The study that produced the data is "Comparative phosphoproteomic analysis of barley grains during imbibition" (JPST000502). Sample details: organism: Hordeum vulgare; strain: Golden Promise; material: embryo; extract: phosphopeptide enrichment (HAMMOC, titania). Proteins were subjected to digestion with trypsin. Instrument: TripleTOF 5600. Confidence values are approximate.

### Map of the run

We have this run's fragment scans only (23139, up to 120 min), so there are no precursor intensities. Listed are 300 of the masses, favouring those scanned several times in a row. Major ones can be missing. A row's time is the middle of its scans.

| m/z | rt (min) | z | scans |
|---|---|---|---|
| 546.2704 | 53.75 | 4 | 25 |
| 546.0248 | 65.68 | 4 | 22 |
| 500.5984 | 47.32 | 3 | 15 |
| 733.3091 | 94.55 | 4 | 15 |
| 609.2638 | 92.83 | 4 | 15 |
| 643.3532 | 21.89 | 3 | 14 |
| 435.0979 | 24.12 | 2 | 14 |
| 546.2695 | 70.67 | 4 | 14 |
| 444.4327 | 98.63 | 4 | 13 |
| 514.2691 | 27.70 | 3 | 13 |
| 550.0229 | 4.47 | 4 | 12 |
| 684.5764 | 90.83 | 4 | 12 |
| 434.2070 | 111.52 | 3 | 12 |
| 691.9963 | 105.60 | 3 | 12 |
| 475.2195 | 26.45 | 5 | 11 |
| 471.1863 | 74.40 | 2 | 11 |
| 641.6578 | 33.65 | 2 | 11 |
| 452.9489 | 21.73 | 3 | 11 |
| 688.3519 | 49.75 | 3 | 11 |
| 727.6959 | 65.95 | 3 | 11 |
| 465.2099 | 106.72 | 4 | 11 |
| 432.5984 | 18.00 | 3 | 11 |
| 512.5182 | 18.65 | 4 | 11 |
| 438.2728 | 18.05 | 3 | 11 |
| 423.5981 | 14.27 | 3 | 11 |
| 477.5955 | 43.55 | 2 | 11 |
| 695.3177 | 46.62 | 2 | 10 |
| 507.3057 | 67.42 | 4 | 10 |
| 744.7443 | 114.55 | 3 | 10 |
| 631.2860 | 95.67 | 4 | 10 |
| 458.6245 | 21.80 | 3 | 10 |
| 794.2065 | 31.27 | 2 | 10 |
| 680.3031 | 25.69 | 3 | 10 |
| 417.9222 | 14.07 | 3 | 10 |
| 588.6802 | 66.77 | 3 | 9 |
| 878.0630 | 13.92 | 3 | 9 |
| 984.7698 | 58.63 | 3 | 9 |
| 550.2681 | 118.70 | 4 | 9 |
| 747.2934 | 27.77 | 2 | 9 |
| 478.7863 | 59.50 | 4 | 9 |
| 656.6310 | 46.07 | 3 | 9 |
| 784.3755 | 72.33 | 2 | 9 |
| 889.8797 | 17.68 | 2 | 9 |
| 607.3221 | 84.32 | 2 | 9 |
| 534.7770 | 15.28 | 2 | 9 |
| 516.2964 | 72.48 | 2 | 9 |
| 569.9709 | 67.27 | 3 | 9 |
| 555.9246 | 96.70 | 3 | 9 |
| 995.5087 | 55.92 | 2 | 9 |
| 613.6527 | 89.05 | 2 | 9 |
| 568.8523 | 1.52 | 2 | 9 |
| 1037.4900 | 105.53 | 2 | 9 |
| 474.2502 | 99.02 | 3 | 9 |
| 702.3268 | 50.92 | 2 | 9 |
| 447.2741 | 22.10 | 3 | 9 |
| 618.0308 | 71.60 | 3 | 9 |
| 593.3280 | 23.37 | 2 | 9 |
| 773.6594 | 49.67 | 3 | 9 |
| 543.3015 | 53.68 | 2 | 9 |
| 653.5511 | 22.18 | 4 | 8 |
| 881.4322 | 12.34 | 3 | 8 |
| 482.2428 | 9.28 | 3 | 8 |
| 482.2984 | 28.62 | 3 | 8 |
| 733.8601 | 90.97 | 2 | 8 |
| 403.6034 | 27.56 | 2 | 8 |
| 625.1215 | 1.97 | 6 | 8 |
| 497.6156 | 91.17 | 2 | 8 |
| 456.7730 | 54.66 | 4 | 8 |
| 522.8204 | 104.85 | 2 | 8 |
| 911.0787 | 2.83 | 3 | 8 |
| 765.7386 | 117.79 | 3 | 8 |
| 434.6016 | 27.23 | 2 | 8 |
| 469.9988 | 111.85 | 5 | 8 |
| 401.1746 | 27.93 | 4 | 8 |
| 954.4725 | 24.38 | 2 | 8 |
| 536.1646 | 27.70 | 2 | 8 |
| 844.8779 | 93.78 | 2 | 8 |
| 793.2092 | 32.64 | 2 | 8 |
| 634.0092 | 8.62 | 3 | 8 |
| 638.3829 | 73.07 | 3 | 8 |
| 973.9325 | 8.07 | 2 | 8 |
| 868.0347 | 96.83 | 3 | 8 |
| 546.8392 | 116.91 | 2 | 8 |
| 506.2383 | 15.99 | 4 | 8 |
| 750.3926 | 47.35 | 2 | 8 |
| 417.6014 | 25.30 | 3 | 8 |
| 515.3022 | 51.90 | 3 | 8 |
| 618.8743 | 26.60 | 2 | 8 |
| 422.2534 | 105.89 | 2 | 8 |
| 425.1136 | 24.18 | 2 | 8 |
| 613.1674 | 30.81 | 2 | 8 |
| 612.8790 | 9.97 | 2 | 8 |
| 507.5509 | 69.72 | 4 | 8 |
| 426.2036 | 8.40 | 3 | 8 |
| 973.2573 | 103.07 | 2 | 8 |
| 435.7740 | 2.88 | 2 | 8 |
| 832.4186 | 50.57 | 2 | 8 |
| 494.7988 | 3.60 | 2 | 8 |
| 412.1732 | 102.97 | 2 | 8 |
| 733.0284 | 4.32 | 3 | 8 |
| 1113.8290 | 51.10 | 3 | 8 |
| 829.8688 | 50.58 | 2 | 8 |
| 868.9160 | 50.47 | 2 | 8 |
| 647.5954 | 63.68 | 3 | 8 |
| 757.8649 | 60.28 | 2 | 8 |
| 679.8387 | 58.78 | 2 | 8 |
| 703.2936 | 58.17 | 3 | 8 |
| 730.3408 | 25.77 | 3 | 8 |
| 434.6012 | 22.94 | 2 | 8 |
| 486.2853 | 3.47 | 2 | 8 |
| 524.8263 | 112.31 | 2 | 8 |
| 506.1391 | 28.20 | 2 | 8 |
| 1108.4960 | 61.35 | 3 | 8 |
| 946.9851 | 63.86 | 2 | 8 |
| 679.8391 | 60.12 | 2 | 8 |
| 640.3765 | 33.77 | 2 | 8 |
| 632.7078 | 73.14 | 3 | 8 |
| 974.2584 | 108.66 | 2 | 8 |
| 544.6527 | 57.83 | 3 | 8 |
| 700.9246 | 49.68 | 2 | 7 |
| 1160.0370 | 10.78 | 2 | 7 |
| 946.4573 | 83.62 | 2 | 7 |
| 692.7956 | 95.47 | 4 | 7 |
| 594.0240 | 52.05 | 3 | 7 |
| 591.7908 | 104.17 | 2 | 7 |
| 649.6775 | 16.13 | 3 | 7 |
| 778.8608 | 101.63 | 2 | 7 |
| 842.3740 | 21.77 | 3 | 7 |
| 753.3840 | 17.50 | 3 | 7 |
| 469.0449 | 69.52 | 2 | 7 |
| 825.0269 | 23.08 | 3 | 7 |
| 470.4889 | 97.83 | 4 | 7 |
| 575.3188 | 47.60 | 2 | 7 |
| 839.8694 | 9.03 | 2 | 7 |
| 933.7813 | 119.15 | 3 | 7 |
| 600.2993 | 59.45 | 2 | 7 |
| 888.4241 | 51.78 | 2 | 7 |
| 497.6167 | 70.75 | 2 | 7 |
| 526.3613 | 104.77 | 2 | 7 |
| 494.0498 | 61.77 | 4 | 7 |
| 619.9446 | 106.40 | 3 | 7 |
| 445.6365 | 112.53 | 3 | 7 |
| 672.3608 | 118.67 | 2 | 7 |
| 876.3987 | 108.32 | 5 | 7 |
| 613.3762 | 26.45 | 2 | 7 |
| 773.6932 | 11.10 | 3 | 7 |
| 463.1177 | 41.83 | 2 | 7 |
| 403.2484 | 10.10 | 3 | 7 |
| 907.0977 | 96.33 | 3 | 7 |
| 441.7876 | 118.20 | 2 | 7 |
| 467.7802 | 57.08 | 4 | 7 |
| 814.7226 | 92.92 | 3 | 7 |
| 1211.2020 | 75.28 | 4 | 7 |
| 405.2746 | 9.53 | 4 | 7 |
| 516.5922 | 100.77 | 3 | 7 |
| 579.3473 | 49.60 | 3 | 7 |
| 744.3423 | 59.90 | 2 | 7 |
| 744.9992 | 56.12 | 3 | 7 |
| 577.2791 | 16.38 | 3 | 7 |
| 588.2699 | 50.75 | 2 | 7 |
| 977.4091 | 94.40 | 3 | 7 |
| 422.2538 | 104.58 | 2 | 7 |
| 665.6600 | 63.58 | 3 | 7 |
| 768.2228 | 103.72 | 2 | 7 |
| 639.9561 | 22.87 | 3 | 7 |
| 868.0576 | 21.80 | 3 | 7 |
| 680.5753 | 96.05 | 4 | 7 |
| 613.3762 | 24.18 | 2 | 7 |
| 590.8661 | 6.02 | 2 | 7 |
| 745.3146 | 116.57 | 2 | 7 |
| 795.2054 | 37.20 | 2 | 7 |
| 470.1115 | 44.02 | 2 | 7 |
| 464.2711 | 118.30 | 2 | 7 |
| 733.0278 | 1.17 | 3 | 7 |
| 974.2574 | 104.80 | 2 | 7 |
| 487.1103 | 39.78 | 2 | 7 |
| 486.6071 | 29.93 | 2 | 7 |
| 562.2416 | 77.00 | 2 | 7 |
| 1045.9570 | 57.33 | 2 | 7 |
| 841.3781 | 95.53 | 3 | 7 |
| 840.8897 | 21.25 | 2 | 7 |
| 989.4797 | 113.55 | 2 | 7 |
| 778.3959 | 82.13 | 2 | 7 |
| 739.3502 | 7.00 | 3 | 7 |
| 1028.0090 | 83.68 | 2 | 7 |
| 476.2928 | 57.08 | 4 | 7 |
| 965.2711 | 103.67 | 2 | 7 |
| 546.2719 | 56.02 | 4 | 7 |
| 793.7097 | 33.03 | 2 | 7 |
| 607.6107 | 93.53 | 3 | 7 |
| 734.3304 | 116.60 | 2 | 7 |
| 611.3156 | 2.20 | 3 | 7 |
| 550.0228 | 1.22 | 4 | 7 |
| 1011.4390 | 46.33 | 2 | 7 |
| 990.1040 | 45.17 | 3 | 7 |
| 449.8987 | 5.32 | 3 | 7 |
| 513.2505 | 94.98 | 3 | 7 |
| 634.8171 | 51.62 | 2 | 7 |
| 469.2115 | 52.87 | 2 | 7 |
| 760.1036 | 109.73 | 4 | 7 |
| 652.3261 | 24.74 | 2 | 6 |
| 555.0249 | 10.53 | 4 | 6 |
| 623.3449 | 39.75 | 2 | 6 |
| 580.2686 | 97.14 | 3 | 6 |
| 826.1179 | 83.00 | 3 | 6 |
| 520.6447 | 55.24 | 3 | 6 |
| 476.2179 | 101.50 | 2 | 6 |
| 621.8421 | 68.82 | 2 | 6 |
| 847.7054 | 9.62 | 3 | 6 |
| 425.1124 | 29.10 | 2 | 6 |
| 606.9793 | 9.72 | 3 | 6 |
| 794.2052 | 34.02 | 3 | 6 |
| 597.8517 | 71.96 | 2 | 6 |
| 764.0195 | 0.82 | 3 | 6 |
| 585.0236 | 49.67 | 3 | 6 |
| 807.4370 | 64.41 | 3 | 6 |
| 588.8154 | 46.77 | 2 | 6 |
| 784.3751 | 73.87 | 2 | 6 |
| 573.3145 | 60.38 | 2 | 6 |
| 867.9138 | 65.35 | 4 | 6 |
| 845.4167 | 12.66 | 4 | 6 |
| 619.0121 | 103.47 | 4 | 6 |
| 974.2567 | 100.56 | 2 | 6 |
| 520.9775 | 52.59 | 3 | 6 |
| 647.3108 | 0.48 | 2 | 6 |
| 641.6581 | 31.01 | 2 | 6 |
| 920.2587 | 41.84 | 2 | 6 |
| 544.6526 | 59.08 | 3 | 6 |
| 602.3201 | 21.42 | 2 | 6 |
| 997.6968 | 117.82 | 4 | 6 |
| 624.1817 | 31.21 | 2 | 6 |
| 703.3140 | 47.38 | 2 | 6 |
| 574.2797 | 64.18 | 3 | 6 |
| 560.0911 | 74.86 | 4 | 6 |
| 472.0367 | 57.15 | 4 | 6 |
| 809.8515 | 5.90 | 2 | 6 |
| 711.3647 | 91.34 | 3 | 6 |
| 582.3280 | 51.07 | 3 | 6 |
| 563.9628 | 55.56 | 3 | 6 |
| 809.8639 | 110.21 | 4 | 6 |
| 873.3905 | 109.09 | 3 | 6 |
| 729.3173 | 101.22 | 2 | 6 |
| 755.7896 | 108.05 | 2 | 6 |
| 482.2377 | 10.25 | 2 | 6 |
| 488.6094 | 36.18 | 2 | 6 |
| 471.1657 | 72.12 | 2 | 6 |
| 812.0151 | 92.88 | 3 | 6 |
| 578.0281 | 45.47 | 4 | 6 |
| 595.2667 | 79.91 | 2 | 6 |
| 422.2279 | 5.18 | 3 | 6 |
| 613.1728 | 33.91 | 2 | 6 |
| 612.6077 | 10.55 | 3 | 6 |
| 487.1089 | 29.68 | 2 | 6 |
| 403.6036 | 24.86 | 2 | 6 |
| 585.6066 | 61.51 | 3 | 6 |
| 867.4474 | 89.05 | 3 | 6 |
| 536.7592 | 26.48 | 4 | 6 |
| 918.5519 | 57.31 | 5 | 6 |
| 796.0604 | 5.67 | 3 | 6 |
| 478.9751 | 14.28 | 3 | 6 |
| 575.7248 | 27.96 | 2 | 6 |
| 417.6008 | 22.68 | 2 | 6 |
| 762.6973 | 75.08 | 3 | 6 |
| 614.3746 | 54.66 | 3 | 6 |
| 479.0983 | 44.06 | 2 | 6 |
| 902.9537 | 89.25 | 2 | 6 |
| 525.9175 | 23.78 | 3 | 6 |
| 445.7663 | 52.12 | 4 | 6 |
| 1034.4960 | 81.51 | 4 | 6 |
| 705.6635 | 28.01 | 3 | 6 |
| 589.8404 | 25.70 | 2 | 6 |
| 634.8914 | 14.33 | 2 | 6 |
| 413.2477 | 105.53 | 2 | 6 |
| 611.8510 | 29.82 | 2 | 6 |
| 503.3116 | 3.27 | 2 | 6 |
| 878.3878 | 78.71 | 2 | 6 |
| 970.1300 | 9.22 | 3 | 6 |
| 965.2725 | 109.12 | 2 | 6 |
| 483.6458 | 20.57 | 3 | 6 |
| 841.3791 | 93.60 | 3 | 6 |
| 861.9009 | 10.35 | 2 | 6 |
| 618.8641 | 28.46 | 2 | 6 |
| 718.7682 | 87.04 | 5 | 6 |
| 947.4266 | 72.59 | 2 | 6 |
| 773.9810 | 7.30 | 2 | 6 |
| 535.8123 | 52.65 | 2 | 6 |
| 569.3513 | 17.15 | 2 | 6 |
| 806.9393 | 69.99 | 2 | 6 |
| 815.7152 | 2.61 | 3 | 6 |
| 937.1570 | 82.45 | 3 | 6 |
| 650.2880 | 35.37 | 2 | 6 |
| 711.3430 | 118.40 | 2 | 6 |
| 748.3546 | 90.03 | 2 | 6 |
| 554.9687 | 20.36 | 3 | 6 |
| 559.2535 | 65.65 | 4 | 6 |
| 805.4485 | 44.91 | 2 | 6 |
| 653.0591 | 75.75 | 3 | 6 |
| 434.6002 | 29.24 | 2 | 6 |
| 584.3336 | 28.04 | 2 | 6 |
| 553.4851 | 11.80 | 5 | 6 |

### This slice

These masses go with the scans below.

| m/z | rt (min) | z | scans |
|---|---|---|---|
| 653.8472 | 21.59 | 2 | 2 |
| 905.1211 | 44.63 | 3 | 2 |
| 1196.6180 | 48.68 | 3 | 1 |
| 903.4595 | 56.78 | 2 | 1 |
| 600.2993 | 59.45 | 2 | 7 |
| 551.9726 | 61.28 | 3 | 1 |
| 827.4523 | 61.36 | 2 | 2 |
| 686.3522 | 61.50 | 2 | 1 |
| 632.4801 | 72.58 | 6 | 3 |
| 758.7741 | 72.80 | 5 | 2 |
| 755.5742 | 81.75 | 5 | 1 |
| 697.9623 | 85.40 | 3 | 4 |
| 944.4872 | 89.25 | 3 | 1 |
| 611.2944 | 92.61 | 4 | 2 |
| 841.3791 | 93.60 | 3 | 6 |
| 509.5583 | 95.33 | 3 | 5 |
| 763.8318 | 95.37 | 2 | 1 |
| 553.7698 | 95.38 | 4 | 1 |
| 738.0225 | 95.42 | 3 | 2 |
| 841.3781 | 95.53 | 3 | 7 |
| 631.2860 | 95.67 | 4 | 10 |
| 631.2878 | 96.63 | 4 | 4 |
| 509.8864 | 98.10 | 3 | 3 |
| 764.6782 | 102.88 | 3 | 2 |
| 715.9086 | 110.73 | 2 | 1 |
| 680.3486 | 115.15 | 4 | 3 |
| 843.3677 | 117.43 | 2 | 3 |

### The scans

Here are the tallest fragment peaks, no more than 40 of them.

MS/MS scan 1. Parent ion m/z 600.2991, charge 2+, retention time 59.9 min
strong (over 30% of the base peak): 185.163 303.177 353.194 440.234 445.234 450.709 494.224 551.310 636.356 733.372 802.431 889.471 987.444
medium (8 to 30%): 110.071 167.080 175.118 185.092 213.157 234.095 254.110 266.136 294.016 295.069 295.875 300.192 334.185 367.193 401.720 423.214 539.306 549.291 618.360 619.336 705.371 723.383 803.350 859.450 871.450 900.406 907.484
Peptide call: LVSPS(+79.97)PVHQR
Confidence: confident, 99%
What each peak is:
y1 +R: 175.118
y2 +Q: 303.177
y3 +H: 440.234
y4 +V: 539.306
y5 +P: 636.356
y6 +S(+79.97): 803.350
y7 +P: 900.406
y7^2+: 450.709
y8 +S: 987.444
y8^2+: 494.224
b2 +LV: 213.157
b3 +S: 300.192
y3-17: 423.214
y5-17: 619.336
y6-98: 705.371
y6-98^2+: 353.194
y7-98: 802.431
y7-98^2+: 401.720
y8-98: 889.471
y8-98^2+: 445.234
a2: 185.163
p-98^2+: 551.310
int SP-18: 167.080
int SP: 185.092
int PVH: 334.185
immonium H: 110.071

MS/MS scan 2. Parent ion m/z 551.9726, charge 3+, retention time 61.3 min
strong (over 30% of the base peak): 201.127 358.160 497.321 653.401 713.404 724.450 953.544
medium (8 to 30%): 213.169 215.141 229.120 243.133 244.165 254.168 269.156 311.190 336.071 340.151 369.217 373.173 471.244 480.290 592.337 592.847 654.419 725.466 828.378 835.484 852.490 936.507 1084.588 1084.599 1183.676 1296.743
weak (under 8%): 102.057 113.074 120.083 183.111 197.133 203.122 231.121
Peptide call: DIELVMTQAGVPRPK
Confidence: confident, 99%
What each peak is:
y2 +PK: 244.165
y4 +PR: 497.321
y6 +GV: 653.401
y7 +A: 724.450
y8 +Q: 852.490
y9 +T: 953.544
y10 +M: 1084.588
y11 +V: 1183.676
y11^2+: 592.337
y12 +L: 1296.743
y13^2+ +E: 713.404
b2 +DI: 229.120
b3 +E: 358.160
b4 +L: 471.244
y4-17: 480.290
y8-17: 835.484
b3-18: 340.151
a2: 201.127
int IE-28: 215.141
int IE: 243.133

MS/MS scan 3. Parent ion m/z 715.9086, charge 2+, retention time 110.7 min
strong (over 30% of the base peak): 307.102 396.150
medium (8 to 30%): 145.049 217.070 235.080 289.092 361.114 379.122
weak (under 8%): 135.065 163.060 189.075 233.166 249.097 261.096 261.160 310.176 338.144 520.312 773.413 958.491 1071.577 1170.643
Peptide call: FLVLNAAELAVDR
Confidence: fairly confident, 90%
What each peak is:
y7: 773.413
y9 +NA: 958.491
y10 +L: 1071.577
y11 +V: 1170.643
b2 +FL: 261.160
a2: 233.166

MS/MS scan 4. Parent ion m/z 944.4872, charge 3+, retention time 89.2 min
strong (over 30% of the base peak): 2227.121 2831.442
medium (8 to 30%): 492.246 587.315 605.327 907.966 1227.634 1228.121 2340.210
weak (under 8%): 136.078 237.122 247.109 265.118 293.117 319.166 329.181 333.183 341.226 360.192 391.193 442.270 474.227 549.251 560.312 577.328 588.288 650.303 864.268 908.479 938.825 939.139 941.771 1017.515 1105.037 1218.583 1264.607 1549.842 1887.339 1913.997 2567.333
Peptide call: YTINLPTDVGQIRPGQDVTITTEDGK
Confidence: fairly confident, 90%
What each peak is:
y5: 549.251
y6 +T: 650.303
y17^2+: 907.966
y18 +V: 1913.997
y21 +PTD: 2227.121
y22 +L: 2340.210
y23^2+ +N: 1227.634
y24 +I: 2567.333
b2 +YT: 265.118
b4 +IN: 492.246
b5 +L: 605.327
b2-18: 247.109
b3-18: 360.192
b5-18: 587.315
a2: 237.122
p: 2831.442
int TIN: 329.181
int TINL: 442.270
immonium Y: 136.078

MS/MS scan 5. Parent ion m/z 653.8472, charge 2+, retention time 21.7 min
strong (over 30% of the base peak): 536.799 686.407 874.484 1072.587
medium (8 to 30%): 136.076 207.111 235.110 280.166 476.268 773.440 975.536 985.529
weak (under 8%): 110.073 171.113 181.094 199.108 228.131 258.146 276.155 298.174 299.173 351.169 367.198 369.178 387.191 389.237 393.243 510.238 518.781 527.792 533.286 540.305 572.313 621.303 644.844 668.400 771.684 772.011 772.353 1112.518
Peptide call: YAPTTSPLSIEK
Confidence: confident, 99%
What each peak is:
y2 +EK: 276.155
y3 +I: 389.237
y4 +S: 476.268
y6 +PL: 686.407
y7 +S: 773.440
y8 +T: 874.484
y9 +T: 975.536
y10 +P: 1072.587
y10^2+: 536.799
y11^2+ +A: 572.313
b2 +YA: 235.110
y2-18: 258.146
y6-18: 668.400
y10-18^2+: 527.792
a2: 207.111
p-18^2+: 644.844
int PT-28: 171.113
int PT: 199.108
int SPL-18: 280.166
int SPL: 298.174
int PLSIE: 540.305
immonium Y: 136.076

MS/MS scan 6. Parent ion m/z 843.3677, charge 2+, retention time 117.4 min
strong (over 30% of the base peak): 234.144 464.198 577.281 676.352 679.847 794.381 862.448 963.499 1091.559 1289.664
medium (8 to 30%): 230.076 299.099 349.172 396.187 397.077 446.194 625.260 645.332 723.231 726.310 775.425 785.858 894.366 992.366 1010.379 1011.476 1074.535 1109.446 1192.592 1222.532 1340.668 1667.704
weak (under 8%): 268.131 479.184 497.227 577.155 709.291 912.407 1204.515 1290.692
Peptide call: DNS(+79.97)PTQTSVVIDDSK
Confidence: confident, 99%
What each peak is:
y2 +SK: 234.144
y3 +D: 349.172
y4 +D: 464.198
y5 +I: 577.281
y6 +V: 676.352
y7 +V: 775.425
y8 +S: 862.448
y9 +T: 963.499
y10 +Q: 1091.559
y11 +T: 1192.592
y12 +P: 1289.664
y12^2+: 645.332
y14^2+ +NS(+79.97): 785.858
b2 +DN: 230.076
b3 +S(+79.97): 397.077
b6 +PTQ: 723.231
b9 +TSV: 1010.379
b10 +V: 1109.446
b11 +I: 1222.532
y4-18: 446.194
y10-17: 1074.535
y13-98^2+: 679.847
b3-98: 299.099
b6-98: 625.260
b7-98: 726.310
b9-98: 912.407
b9-18: 992.366
b10-98: 1011.476
b11-18: 1204.515
p-98^2+: 794.381

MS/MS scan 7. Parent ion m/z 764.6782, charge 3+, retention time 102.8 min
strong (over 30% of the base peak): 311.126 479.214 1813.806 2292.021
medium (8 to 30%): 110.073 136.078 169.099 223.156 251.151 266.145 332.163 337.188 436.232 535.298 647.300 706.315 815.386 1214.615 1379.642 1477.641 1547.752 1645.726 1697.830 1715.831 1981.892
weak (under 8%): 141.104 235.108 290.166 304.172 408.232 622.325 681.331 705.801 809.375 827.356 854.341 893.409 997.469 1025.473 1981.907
Peptide call: HLGGAVSSS(+79.97)QHHGAAPAPAPAYE
Confidence: tentative, 40%
Alternative assignments: HLGGAVSS(+79.97)SQHHGAAPAPAPAYE (tentative, 40%); HLGGAVS(+79.97)SSQHHGAAPAPAPAYE (doubtful, 5%)
The doubt is over which residue is modified.
What each peak is (best match):
y2 +YE: 311.126
y4 +PA: 479.214
y6 +PA: 647.300
y8 +PA: 815.386
b2 +HL: 251.151
b5 +GGA: 436.232
b6 +V: 535.298
b7 +S: 622.325
b15: 1477.641
b17 +PA: 1645.726
b19 +PA: 1813.806
b21 +PA: 1981.907
b3-18: 290.166
b15-98: 1379.642
b17-98: 1547.752
b19-98: 1715.831
a2: 223.156
p: 2292.021
int AP-28: 141.104
int AP: 169.099
int AY: 235.108
int PAY: 332.163
int APAP: 337.188
immonium H: 110.073
immonium Y: 136.078

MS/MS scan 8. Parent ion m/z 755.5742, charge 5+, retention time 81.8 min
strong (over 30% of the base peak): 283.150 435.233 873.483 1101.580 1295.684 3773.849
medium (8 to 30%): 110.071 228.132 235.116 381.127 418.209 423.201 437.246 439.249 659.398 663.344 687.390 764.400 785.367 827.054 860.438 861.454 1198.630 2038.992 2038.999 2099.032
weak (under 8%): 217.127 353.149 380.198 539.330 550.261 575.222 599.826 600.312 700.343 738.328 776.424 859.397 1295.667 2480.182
Peptide call: RGS(+79.97)PPPIPHENHMLPHLHVDHPPPMPLLDPYR
Confidence: fairly confident, 90%
What each peak is:
y3 +PYR: 435.233
y4 +D: 550.261
y5 +L: 663.344
y6 +L: 776.424
y7 +P: 873.483
y7^2+: 437.246
y9 +PM: 1101.580
y10 +P: 1198.630
y10^2+: 599.826
y11 +P: 1295.684
b3 +RGS(+79.97): 381.127
b7: 785.367
b21^3+: 827.054
b22^3+ +P: 859.397
y3-17: 418.209
b3-98: 283.150
b4-98: 380.198
b7-98: 687.390
p: 3773.849
immonium H: 110.071

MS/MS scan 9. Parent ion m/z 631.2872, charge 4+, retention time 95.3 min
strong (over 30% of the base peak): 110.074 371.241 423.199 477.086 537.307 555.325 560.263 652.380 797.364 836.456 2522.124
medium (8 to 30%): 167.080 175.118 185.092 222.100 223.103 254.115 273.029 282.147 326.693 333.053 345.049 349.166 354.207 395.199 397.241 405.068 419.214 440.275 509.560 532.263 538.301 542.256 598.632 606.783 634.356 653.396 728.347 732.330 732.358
Peptide call: (+42.01)-AATHHPAS(+79.97)PTGGKPSS(+79.97)PSPPSPVR
Confidence: tentative, 55%
Alternative assignments: (+42.01)-AATHHPAS(+79.97)PTGGKPS(+79.97)SPSPPSPVR (doubtful, 20%); (+42.01)-AATHHPAS(+79.97)PT(+79.97)GGKPSSPSPPSPVR (doubtful, 5%); anything else (doubtful, 20%)
The doubt is over which residue is modified.
What each peak is (best match):
y1 +R: 175.118
y3 +PV: 371.241
y5 +PS: 555.325
y6 +P: 652.380
y6^2+: 326.693
y8 +PS: 836.456
b2 +(+42.01)-AA: 185.092
b4 +TH: 423.199
b5 +H: 560.263
b7 +PA: 728.347
y5-17: 538.301
b2-18: 167.080
b8-98: 797.364
a5: 532.263
p: 2522.124
int PSP: 282.147
immonium H: 110.074

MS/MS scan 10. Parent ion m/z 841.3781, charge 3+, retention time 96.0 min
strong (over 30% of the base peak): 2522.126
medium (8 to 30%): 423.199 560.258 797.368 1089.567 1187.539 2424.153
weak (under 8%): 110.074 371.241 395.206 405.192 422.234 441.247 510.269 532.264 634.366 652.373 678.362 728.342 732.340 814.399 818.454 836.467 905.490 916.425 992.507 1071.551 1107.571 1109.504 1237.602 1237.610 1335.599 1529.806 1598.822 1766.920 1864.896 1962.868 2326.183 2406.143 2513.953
Peptide call: (+42.01)-AATHHPAS(+79.97)PTGGKPSSPSPPS(+79.97)PVR
Confidence: tentative, 50%
Alternative assignments: (+42.01)-AATHHPAS(+79.97)PTGGKPSSPS(+79.97)PPSPVR (doubtful, 25%); (+42.01)-AATHHPAS(+79.97)PTGGKPSS(+79.97)PSPPSPVR (doubtful, 15%)
The doubt is over which residue is modified.
What each peak is (best match):
y3 +PVR: 371.241
y6 +PPS(+79.97): 732.340
y8 +PS: 916.425
y11 +PSS: 1187.539
y16^2+: 814.399
y19 +PAS(+79.97): 1962.868
b4: 423.199
b5 +H: 560.258
b7 +PA: 728.342
b13: 1335.599
y6-98: 634.366
y8-98: 818.454
y9-98: 905.490
y10-98: 992.507
y11-98: 1089.567
y16-98: 1529.806
y19-98: 1864.896
b4-18: 405.192
b8-98: 797.368
b12-98: 1109.504
b13-98: 1237.610
a4: 395.206
a5: 532.264
p: 2522.126
int PTGGK: 441.247
immonium H: 110.074

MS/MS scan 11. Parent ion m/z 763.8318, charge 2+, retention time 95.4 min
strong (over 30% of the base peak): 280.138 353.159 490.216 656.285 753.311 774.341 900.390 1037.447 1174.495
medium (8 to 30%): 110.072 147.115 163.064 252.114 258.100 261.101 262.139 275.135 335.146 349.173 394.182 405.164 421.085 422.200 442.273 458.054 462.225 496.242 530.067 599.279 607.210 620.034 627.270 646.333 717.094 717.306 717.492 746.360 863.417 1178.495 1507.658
Peptide call: SQHHHFPC(+57.02)FSDK
Confidence: confident, 99%
What each peak is:
y1 +K: 147.115
y2 +D: 262.139
y3 +S: 349.173
y4 +F: 496.242
y6 +PC(+57.02): 753.311
y7 +F: 900.390
y8 +H: 1037.447
y9 +H: 1174.495
y10^2+ +H: 656.285
b3 +SQH: 353.159
b4 +H: 490.216
b5 +H: 627.270
b6 +F: 774.341
b9 +PC(+57.02)F: 1178.495
b3-18: 335.146
a5: 599.279
immonium H: 110.072

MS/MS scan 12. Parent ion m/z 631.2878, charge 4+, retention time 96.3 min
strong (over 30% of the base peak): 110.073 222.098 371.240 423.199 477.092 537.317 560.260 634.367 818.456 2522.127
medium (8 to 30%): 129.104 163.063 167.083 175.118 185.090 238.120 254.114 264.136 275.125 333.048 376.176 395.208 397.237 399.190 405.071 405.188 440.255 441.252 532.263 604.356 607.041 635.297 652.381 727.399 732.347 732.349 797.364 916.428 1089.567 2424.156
Peptide call: (+42.01)-AATHHPAS(+79.97)PTGGKPSSPSPPS(+79.97)PVR
Confidence: fairly confident, 90%
What each peak is:
y1 +R: 175.118
y3 +PV: 371.240
y5 +PS(+79.97): 635.297
y6 +P: 732.347
y8 +PS: 916.428
b2 +(+42.01)-AA: 185.090
b4 +TH: 423.199
b5 +H: 560.260
y4-98: 440.255
y5-98: 537.317
y6-98: 634.367
y8-98: 818.456
y11-98: 1089.567
b2-18: 167.083
b4-18: 405.188
b8-98: 797.364
b8-98^2+: 399.190
a5: 532.263
p: 2522.127
int HH: 275.125
immonium H: 110.073

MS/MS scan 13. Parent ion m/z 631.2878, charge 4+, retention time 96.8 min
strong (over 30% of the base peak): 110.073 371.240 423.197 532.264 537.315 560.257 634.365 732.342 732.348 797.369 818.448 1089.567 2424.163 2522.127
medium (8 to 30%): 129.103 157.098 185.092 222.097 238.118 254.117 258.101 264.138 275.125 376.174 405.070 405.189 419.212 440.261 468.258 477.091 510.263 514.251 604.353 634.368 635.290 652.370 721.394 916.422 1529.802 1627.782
Same precursor as scan 12 and at about the same time. Recurring here: that scan's b2, b4, b5, y3, y5, y6 and y8.
Peptide call: (+42.01)-AATHHPAS(+79.97)PTGGKPSSPSPPS(+79.97)PVR
Confidence: fairly confident, 90%
What each peak is:
y3 +PVR: 371.240
y5 +PS(+79.97): 635.290
y6 +P: 732.342
y8 +PS: 916.422
y16: 1627.782
b2 +(+42.01)-AA: 185.092
b4 +TH: 423.197
b5 +H: 560.257
y4-98: 440.261
y5-98: 537.315
y6-98: 634.368
y7-98: 721.394
y8-98: 818.448
y11-98: 1089.567
y16-98: 1529.802
b4-18: 405.189
b8-98: 797.369
a2: 157.098
a5: 532.264
p: 2522.127
int HH: 275.125
int THH: 376.174
immonium H: 110.073

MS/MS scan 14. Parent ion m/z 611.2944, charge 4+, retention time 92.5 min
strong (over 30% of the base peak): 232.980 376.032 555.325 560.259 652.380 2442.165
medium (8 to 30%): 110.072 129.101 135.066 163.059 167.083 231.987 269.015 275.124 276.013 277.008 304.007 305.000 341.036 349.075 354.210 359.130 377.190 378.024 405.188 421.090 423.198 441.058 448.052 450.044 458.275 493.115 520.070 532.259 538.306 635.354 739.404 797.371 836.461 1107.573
Relative to scan 12, this peptide measures about 79.97 Da lighter. The peaks in common include that scan's b4 and b5. Shifted by that mass: scan 12's y5 to 555.325, y6 to 652.380, y8 to 836.461.
Peptide call: (+42.01)-AATHHPAS(+79.97)PTGGKPSSPSPPSPVR
Confidence: fairly confident, 85%
Alternative assignments: anything else (doubtful, 15%)
What each peak is:
y4: 458.275
y5 +P: 555.325
y6 +P: 652.380
y7 +S: 739.404
y8 +P: 836.461
y11 +PSS: 1107.573
b4: 423.198
b5 +H: 560.259
y3-17: 354.210
y5-17: 538.306
y6-17: 635.354
b2-18: 167.083
b4-18: 405.188
b8-98: 797.371
a5: 532.259
p: 2442.165
int HH: 275.124
immonium H: 110.072

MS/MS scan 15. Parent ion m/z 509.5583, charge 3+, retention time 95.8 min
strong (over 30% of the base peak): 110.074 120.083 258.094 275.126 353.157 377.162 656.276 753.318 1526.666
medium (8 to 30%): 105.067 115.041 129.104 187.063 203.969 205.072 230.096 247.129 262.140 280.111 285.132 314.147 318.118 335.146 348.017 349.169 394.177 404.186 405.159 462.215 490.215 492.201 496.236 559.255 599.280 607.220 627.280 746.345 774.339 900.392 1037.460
The same neutral mass as scan 11, in a different charge state and at about the same time. Shared peaks include scan 11's b5, b6, y2, y3, y4, y6, y7 and y8.
Peptide call: SQHHHFPC(+57.02)FSDK
Confidence: confident, 99%
What each peak is:
y2 +DK: 262.140
y3 +S: 349.169
y4 +F: 496.236
y5 +C(+57.02): 656.276
y6 +P: 753.318
y6^2+: 377.162
y7 +F: 900.392
y8 +H: 1037.460
b3 +SQH: 353.157
b4 +H: 490.215
b5 +H: 627.280
b5^2+: 314.147
b6 +F: 774.339
y1-18: 129.104
b3-18: 335.146
a5: 599.280
a6: 746.345
p: 1526.666
int HH-28: 247.129
int HH: 275.126
int FPC(+57.02): 405.159
int HHHF: 559.255
int PC(+57.02)FSD: 607.220
immonium H: 110.074
immonium F: 120.083

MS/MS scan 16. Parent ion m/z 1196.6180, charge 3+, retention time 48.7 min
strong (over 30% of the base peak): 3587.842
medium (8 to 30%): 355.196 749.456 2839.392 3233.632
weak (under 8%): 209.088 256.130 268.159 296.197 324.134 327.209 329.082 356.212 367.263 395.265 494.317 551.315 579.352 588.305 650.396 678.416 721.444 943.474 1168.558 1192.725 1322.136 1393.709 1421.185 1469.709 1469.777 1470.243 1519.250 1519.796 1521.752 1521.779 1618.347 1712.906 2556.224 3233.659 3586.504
Peptide call: SPAVPVVVPVSPSPEVQPAGGDGAPKPQPEEQQQGK
Confidence: fairly confident, 90%
What each peak is:
y5: 588.305
y10: 1168.558
y12 +PK: 1393.709
y14 +GA: 1521.779
y25: 2556.224
y26^2+ +S: 1322.136
y28 +PV: 2839.392
y29^2+ +V: 1469.709
y30^2+ +V: 1519.250
y32 +PV: 3233.632
b3 +SPA: 256.130
b4 +V: 355.196
b6 +PV: 551.315
b7 +V: 650.396
b8 +V: 749.456
p: 3587.842
int VPV: 296.197
int VPVV: 395.265

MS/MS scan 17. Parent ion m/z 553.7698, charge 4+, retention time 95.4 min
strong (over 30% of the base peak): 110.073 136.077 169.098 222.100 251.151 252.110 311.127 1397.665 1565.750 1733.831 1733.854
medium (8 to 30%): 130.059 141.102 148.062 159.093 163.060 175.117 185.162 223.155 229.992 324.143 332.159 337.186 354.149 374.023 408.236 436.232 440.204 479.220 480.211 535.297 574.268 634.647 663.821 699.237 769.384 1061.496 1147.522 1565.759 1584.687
Peptide call: HLGGAVSSSQHHGAAPAPAPAYE
Confidence: fairly confident, 90%
What each peak is:
y1 +E: 148.062
y2 +Y: 311.127
y4 +PA: 479.220
b2 +HL: 251.151
b5 +GGA: 436.232
b6 +V: 535.297
b11: 1061.496
b14^2+ +HGA: 663.821
b15 +A: 1397.665
b17 +PA: 1565.759
b19 +PA: 1733.854
b21^3+ +PA: 634.647
a2: 223.155
a5: 408.236
int AP-28: 141.102
int AP: 169.098
int PAY: 332.159
int APAP: 337.186
immonium H: 110.073
immonium Y: 136.077

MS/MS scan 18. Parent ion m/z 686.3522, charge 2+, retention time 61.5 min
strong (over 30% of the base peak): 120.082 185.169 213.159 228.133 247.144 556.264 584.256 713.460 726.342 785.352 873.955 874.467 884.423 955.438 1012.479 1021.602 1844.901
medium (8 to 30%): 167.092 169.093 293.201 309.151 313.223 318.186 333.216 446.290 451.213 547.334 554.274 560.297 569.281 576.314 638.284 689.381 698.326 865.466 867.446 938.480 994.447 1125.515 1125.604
Peptide call: VFLGAVSEYC(+57.02)VK
Confidence: confident, 99%
What each peak is:
y4: 569.281
y5 +E: 698.326
y6 +S: 785.352
y7 +V: 884.423
y9 +GA: 1012.479
b2 +VF: 247.144
y10-18^2+: 554.274
int GAV: 228.133
immonium F: 120.082

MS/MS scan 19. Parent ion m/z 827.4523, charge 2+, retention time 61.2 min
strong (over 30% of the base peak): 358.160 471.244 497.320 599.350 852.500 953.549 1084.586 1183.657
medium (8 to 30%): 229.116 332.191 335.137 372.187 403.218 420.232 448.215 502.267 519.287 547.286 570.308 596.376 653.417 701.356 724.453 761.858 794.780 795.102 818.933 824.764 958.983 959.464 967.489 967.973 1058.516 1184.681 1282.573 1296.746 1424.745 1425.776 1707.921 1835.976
The same neutral mass as scan 2, at another charge and at about the same time. Recurring here: scan 2's y4, y6, y7, y8, y9, y10, y11 and y12.
Peptide call: DIELVMTQAGVPRPK
Confidence: confident, 99%
What each peak is:
y4: 497.320
y6 +GV: 653.417
y7 +A: 724.453
y8 +Q: 852.500
y9 +T: 953.549
y10 +M: 1084.586
y11 +V: 1183.657
y12 +L: 1296.746
y13 +E: 1425.776
b2 +DI: 229.116
b3 +E: 358.160
b4 +L: 471.244
b5 +V: 570.308
b6 +M: 701.356
b10: 1058.516
p-17^2+: 818.933

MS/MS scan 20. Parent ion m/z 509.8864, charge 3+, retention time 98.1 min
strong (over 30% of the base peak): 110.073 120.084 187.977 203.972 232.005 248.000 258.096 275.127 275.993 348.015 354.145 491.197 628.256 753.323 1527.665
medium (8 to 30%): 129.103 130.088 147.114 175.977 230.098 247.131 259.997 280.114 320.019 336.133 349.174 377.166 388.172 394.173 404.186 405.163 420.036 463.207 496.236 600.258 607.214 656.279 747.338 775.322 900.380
Against scan 15, the neutral mass is about 0.98 Da heavier. The peaks in common include scan 15's y3, y4, y5, y6, y6^2+ and y7. Shifted by that mass: that scan's b3 to 354.145, b4 to 491.197, b5 to 628.256, b6 to 775.322.
Peptide call: SQ(+0.98)HHHFPC(+57.02)FSDK
Confidence: fairly confident, 95%
What each peak is:
y1 +K: 147.114
y3 +SD: 349.174
y4 +F: 496.236
y5 +C(+57.02): 656.279
y6 +P: 753.323
y6^2+: 377.166
y7 +F: 900.380
b3 +SQ(+0.98)H: 354.145
b4 +H: 491.197
b5 +H: 628.256
b6 +F: 775.322
b6^2+: 388.172
y1-18: 129.103
y1-17: 130.088
b3-18: 336.133
a4: 463.207
int HH-28: 247.131
int HH: 275.127
int PC(+57.02)FSD: 607.214
immonium H: 110.073
immonium F: 120.084

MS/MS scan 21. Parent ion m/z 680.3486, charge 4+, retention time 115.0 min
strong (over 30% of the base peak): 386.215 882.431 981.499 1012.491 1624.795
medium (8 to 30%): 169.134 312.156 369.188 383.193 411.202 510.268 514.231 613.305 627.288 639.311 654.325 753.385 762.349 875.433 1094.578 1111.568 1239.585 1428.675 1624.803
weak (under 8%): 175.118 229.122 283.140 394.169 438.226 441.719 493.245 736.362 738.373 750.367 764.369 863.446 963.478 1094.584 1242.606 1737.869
Peptide call: DKPNAQVEVIPVDAMVHLNFDPNR
Confidence: confident, 99%
What each peak is:
y1 +R: 175.118
y3 +PN: 386.215
y6 +NFD: 762.349
y7 +L: 875.433
y7^2+: 438.226
y8 +H: 1012.491
y9 +V: 1111.568
y10 +M: 1242.606
y12 +DA: 1428.675
y13^2+ +V: 764.369
y14 +P: 1624.795
y15 +I: 1737.869
b6: 654.325
b7 +V: 753.385
b8 +E: 882.431
b8^2+: 441.719
b9 +V: 981.499
b10 +I: 1094.584
y3-17: 369.188
b7-17: 736.362
b9-18: 963.478
int PNA: 283.140
int PVD: 312.156
int PVDA: 383.193
int PNAQ: 411.202
int PNAQV: 510.268
int PVDAM: 514.231
int PVDAMV: 613.305
int PNAQVE: 639.311

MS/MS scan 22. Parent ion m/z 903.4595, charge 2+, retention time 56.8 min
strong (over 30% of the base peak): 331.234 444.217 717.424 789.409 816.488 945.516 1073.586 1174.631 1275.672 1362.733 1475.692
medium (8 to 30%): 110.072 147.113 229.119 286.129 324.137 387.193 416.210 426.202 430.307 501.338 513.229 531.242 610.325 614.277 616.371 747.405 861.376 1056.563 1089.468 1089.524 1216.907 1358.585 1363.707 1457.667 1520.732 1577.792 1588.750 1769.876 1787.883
Peptide call: DLGGTSTTQEVTDAVIAK
Confidence: confident, 99%
What each peak is:
y1 +K: 147.113
y3 +IA: 331.234
y4 +V: 430.307
y5 +A: 501.338
y6 +D: 616.371
y7 +T: 717.424
y8 +V: 816.488
y9 +E: 945.516
y10 +Q: 1073.586
y11 +T: 1174.631
y12 +T: 1275.672
y13 +S: 1362.733
y16 +GGT: 1577.792
y16^2+: 789.409
b2 +DL: 229.119
b5 +GGT: 444.217
b6 +S: 531.242
b11: 1089.524
b15: 1475.692
b16 +I: 1588.750
y10-17: 1056.563
b5-18: 426.202
b6-18: 513.229
b7-18: 614.277
b14-18: 1358.585
b15-18: 1457.667

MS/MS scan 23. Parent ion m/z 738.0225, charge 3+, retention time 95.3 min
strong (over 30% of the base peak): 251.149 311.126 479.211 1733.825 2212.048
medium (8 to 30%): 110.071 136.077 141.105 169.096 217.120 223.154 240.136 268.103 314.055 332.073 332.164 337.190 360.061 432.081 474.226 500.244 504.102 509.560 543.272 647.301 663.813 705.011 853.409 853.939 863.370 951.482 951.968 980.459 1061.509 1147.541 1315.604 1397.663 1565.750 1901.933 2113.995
Same neutral mass as scan 17, in a different charge state and at about the same time. The peaks in common include scan 17's b2, b11, b14^2+, b15, b17, b19, y2 and y4.
Peptide call: HLGGAVSSSQHHGAAPAPAPAYE
Confidence: fairly confident, 90%
What each peak is:
y2 +YE: 311.126
y4 +PA: 479.211
y6 +PA: 647.301
b2 +HL: 251.149
b11: 1061.509
b14^2+ +HGA: 663.813
b15 +A: 1397.663
b17 +PA: 1565.750
b19 +PA: 1733.825
b21 +PA: 1901.933
a2: 223.154
p: 2212.048
int AP: 169.096
int AAP: 240.136
immonium H: 110.071
immonium Y: 136.077

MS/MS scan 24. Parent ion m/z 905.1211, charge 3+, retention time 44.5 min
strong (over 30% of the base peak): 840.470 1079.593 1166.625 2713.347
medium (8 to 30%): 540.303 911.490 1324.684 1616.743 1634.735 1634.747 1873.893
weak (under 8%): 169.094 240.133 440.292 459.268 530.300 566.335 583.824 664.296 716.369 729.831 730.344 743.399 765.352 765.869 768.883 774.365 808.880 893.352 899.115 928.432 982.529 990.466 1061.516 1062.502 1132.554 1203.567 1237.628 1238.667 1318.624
Peptide call: LGLRGS(+79.97)PSAAAAADASASPAAPAAAAGGLGR
Confidence: fairly confident, 85%
Alternative assignments: LGLRGSPS(+79.97)AAAAADASASPAAPAAAAGGLGR (doubtful, 10%)
The doubt is over which residue is modified.
What each peak is (best match):
y5: 459.268
y6 +A: 530.300
y10: 840.470
y11 +A: 911.490
y12 +A: 982.529
y13 +P: 1079.593
y13^2+: 540.303
y14 +S: 1166.625
y14^2+: 583.824
y16 +SA: 1324.684
b4: 440.292
b10: 990.466
b11 +A: 1061.516
b12 +A: 1132.554
b13 +A: 1203.567
b14 +D: 1318.624
b17^2+ +ASA: 774.365
b18 +S: 1634.747
b21 +PAA: 1873.893
b6-98: 566.335
b16-18^2+: 729.831
b16-17^2+: 730.344
b17-18^2+: 765.352
b18-18: 1616.743
b18-98^2+: 768.883
b18-18^2+: 808.880
b21-18^2+: 928.432
p-18^3+: 899.115
p: 2713.347
int PAA: 240.133

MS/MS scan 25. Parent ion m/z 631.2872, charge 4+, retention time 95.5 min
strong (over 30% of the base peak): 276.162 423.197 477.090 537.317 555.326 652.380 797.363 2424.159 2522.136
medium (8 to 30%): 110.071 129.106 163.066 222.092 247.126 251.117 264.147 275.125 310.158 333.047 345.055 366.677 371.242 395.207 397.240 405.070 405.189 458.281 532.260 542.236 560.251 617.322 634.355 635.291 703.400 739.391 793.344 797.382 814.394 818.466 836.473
Same precursor as scan 12. A modification may sit on another residue here, which would move the fragments between the two sites. Recurring here: scan 12's b4, b5 and y3.
Peptide call: (+42.01)-AATHHPAS(+79.97)PTGGKPSS(+79.97)PSPPSPVR
Confidence: tentative, 55%
Alternative assignments: (+42.01)-AATHHPAS(+79.97)PTGGKPS(+79.97)SPSPPSPVR (doubtful, 20%); (+42.01)-AATHHPAS(+79.97)PTGGKPSSPS(+79.97)PPSPVR (doubtful, 10%); anything else (doubtful, 15%)
The doubt is over which residue is modified.
What each peak is (best match):
y3 +PVR: 371.242
y5 +PS: 555.326
y6 +P: 652.380
y8 +PS: 836.473
y16^2+: 814.394
b4: 423.197
b5 +H: 560.251
y5-18: 537.317
y6-18: 634.355
y8-18: 818.466
b4-18: 405.189
b8-98: 797.363
a4: 395.207
p: 2522.136
immonium H: 110.071

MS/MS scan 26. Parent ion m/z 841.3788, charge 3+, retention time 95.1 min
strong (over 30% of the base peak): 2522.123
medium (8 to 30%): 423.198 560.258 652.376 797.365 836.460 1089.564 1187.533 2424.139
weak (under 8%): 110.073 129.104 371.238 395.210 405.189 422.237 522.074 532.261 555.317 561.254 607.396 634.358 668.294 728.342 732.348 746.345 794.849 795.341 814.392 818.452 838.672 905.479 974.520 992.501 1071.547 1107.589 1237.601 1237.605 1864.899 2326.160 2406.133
The same neutral mass as scan 12, at another charge. A modification may sit on another residue here, which would move the fragments between the two sites. Shared peaks include scan 12's b4, b5 and y3.
Peptide call: (+42.01)-AATHHPAS(+79.97)PTGGKPSS(+79.97)PSPPSPVR
Confidence: fairly confident, 85%
Alternative assignments: anything else (doubtful, 15%)
What each peak is:
y3 +PVR: 371.238
y5 +PS: 555.317
y6 +P: 652.376
y8 +PS: 836.460
y11 +PSS(+79.97): 1187.533
y16^2+: 814.392
b4: 423.198
b5 +H: 560.258
b7 +PA: 728.342
b13^2+: 668.294
y6-18: 634.358
y8-18: 818.452
y9-98: 905.479
y10-98: 992.501
y11-98: 1089.564
y19-98: 1864.899
b4-18: 405.189
b8-98: 797.365
b13-98: 1237.605
b16-98^2+: 794.849
a5: 532.261
p: 2522.123
immonium H: 110.073

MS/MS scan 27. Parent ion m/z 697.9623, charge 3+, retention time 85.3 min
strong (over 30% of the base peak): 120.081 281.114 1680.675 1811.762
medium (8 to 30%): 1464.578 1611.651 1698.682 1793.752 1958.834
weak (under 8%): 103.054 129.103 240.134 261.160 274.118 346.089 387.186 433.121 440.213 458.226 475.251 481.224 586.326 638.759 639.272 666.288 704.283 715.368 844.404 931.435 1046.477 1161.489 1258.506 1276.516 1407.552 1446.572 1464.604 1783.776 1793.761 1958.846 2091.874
Peptide call: KEEAKEESDDDMGFSLFD
Confidence: confident, 99%
What each peak is:
y2 +FD: 281.114
y4 +SL: 481.224
b3 +KEE: 387.186
b4 +A: 458.226
b5 +K: 586.326
b6 +E: 715.368
b7 +E: 844.404
b8 +S: 931.435
b9 +D: 1046.477
b10 +D: 1161.489
b11 +D: 1276.516
b11^2+: 638.759
b12 +M: 1407.552
b12^2+: 704.283
b13 +G: 1464.578
b14 +F: 1611.651
b15 +S: 1698.682
b16 +L: 1811.762
b17 +F: 1958.834
b2-18: 240.134
b4-18: 440.213
b11-18: 1258.506
b13-18: 1446.572
b15-18: 1680.675
b16-18: 1793.752
a16: 1783.776
p: 2091.874
int LF: 261.160
int DDD: 346.089
int SDDD: 433.121
immonium F: 120.081

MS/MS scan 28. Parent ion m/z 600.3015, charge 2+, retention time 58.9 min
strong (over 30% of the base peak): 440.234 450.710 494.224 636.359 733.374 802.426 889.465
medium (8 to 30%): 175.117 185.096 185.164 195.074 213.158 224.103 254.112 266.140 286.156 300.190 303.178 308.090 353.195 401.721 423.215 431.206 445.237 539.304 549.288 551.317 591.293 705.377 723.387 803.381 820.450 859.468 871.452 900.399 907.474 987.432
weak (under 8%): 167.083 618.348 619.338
Same precursor as scan 1. The peaks in common include scan 1's y2, y3, y4, y5, y7, y7^2+, y8 and y8^2+.
Peptide call: LVSPS(+79.97)PVHQR
Confidence: confident, 99%
What each peak is:
y1 +R: 175.117
y2 +Q: 303.178
y3 +H: 440.234
y4 +V: 539.304
y5 +P: 636.359
y7 +PS(+79.97): 900.399
y7^2+: 450.710
y8 +S: 987.432
y8^2+: 494.224
b2 +LV: 213.158
b3 +S: 300.190
y2-17: 286.156
y3-17: 423.215
y5-17: 619.338
y6-98: 705.377
y6-98^2+: 353.195
y7-98: 802.426
y7-98^2+: 401.721
y8-98: 889.465
y8-98^2+: 445.237
a2: 185.164
p-98^2+: 551.317
p-18^2+: 591.293

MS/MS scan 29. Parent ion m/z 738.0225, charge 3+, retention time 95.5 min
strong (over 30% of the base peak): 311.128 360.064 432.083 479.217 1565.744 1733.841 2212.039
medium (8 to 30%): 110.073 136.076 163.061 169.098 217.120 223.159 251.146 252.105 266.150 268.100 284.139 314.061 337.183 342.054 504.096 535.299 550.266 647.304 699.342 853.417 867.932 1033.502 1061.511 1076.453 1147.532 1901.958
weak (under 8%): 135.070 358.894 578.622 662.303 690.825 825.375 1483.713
Same precursor as scan 23 and at about the same time. Shared peaks include that scan's b2, b11, b17, b19, b21, y2, y4 and y6.
Peptide call: HLGGAVSSSQHHGAAPAPAPAYE
Confidence: fairly confident, 90%
What each peak is:
y2 +YE: 311.128
y4 +PA: 479.217
y6 +PA: 647.304
b2 +HL: 251.146
b6: 535.299
b11: 1061.511
b15^2+: 699.342
b17 +PA: 1565.744
b19 +PA: 1733.841
b21 +PA: 1901.958
b15-17^2+: 690.825
a2: 223.159
int AP: 169.098
int PAP: 266.150
immonium H: 110.073
immonium Y: 136.076

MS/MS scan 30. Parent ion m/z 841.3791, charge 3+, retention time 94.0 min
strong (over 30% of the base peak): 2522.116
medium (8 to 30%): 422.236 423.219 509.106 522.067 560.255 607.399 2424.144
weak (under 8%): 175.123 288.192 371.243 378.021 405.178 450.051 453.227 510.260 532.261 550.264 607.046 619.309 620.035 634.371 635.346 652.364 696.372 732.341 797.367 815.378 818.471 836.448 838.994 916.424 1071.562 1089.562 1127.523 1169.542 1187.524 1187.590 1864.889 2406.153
Peptide call: (+42.01)-AATHHPASPT(+79.97)GGKPSSPSPPS(+79.97)PVR
Confidence: tentative, 40%
Alternative assignments: (+42.01)-AATHHPAS(+79.97)PTGGKPSSPSPPS(+79.97)PVR (doubtful, 20%); (+42.01)-AATHHPASPTGGKPSS(+79.97)PSPPS(+79.97)PVR (doubtful, 15%); anything else (doubtful, 25%)
The doubt is over which residue is modified.
What each peak is (best match):
y3 +PVR: 371.243
y6 +PPS(+79.97): 732.341
y8 +PS: 916.424
y11 +PSS: 1187.524
b5: 560.255
b8 +PAS: 815.378
y6-98: 634.371
y11-98: 1089.562
y19-98: 1864.889
b8-18: 797.367
b13-98^2+: 619.309
a5: 532.261
p: 2522.116

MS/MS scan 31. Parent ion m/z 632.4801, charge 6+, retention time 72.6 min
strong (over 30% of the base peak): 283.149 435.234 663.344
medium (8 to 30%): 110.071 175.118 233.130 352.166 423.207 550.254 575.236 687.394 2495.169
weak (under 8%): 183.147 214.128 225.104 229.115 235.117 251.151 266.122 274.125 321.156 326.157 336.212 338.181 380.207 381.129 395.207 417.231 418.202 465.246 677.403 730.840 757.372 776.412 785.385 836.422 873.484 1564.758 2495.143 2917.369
Compared with scan 8, this peptide measures about 16.00 Da heavier. The peaks in common include scan 8's b3, b7, y3, y4, y5 and y7.
Peptide call: RGS(+79.97)PPPIPHENHM(+15.99)LPHLHVDHPPPMPLLDPYR
Confidence: tentative, 55%
Alternative assignments: RGS(+79.97)PPPIPHENHMLPHLHVDHPPPM(+15.99)PLLDPYR (doubtful, 30%)
The doubt is over which residue is modified.
What each peak is (best match):
y1 +R: 175.118
y2 +Y: 338.181
y3 +P: 435.234
y4 +D: 550.254
y5 +L: 663.344
y7 +PL: 873.484
b2 +RG: 214.128
b3 +S(+79.97): 381.129
b5 +PP: 575.236
b7 +PI: 785.385
b21: 2495.143
b25: 2917.369
y2-17: 321.156
y3-17: 418.202
b3-98: 283.149
b4-98: 380.207
b7-98: 687.394
a7: 757.372
int PH: 235.117
int HL: 251.151
int PPPM: 423.207
int LHVD: 465.246
immonium H: 110.071

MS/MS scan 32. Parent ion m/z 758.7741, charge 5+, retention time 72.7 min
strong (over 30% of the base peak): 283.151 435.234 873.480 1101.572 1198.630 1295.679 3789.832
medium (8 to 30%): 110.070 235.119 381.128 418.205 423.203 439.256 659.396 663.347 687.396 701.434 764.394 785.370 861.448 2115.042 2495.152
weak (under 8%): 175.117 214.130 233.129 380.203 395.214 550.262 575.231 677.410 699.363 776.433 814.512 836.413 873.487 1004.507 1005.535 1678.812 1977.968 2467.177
Relative to scan 8, the neutral mass is about 16.00 Da heavier. Shared peaks include that scan's y3, y4, y5, y6, y7, y9, y10 and y11.
Peptide call: RGS(+79.97)PPPIPHENHM(+15.99)LPHLHVDHPPPMPLLDPYR
Confidence: fairly confident, 90%
What each peak is:
y1 +R: 175.117
y3 +PY: 435.234
y4 +D: 550.262
y5 +L: 663.347
y6 +L: 776.433
y7 +P: 873.480
y9 +PM: 1101.572
y10 +P: 1198.630
y11 +P: 1295.679
b2 +RG: 214.130
b3 +S(+79.97): 381.128
b5 +PP: 575.231
b7 +PI: 785.370
b21: 2495.152
y3-17: 418.205
b3-98: 283.151
b4-98: 380.203
b7-98: 687.396
p: 3789.832
int PH: 235.119
int PPPM: 423.203
int PLLD: 439.256
immonium H: 110.070

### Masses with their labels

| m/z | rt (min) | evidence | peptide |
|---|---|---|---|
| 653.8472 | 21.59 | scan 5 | YAPTTSPLSIEK |
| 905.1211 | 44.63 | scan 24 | LGLRGS(+79.97)PSAAAAADASASPAAPAAAAGGLGR (site uncertain) |
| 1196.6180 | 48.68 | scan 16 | SPAVPVVVPVSPSPEVQPAGGDGAPKPQPEEQQQGK |
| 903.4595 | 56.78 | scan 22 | DLGGTSTTQEVTDAVIAK |
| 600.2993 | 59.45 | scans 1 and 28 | LVSPS(+79.97)PVHQR |
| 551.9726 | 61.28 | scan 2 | DIELVMTQAGVPRPK |
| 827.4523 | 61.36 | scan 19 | DIELVMTQAGVPRPK |
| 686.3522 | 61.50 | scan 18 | VFLGAVSEYC(+57.02)VK |
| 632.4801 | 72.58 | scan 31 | RGS(+79.97)PPPIPHENHM(+15.99)LPHLHVDHPPPMPLLDPYR (site uncertain) |
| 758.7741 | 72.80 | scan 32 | RGS(+79.97)PPPIPHENHM(+15.99)LPHLHVDHPPPMPLLDPYR |
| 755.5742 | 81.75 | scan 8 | RGS(+79.97)PPPIPHENHMLPHLHVDHPPPMPLLDPYR |
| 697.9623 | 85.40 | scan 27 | KEEAKEESDDDMGFSLFD |
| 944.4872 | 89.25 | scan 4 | YTINLPTDVGQIRPGQDVTITTEDGK |
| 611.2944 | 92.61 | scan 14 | (+42.01)-AATHHPAS(+79.97)PTGGKPSSPSPPSPVR |
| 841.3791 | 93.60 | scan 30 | (+42.01)-AATHHPASPT(+79.97)GGKPSSPSPPS(+79.97)PVR (only a guess) |
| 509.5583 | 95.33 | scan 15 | SQHHHFPC(+57.02)FSDK |
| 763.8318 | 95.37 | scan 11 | SQHHHFPC(+57.02)FSDK |
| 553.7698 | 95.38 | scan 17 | HLGGAVSSSQHHGAAPAPAPAYE |
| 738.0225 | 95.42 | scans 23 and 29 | HLGGAVSSSQHHGAAPAPAPAYE |
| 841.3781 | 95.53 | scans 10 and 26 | (+42.01)-AATHHPAS(+79.97)PTGGKPSS(+79.97)PSPPSPVR |
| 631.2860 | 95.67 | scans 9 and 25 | (+42.01)-AATHHPAS(+79.97)PTGGKPSS(+79.97)PSPPSPVR (uncertain) |
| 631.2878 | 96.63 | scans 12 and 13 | (+42.01)-AATHHPAS(+79.97)PTGGKPSSPSPPS(+79.97)PVR |
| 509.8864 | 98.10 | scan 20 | SQ(+0.98)HHHFPC(+57.02)FSDK |
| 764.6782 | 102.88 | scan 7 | HLGGAVSSS(+79.97)QHHGAAPAPAPAYE (site uncertain) |
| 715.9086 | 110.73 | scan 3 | FLVLNAAELAVDR |
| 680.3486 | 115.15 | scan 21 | DKPNAQVEVIPVDAMVHLNFDPNR |
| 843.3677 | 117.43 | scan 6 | DNS(+79.97)PTQTSVVIDDSK |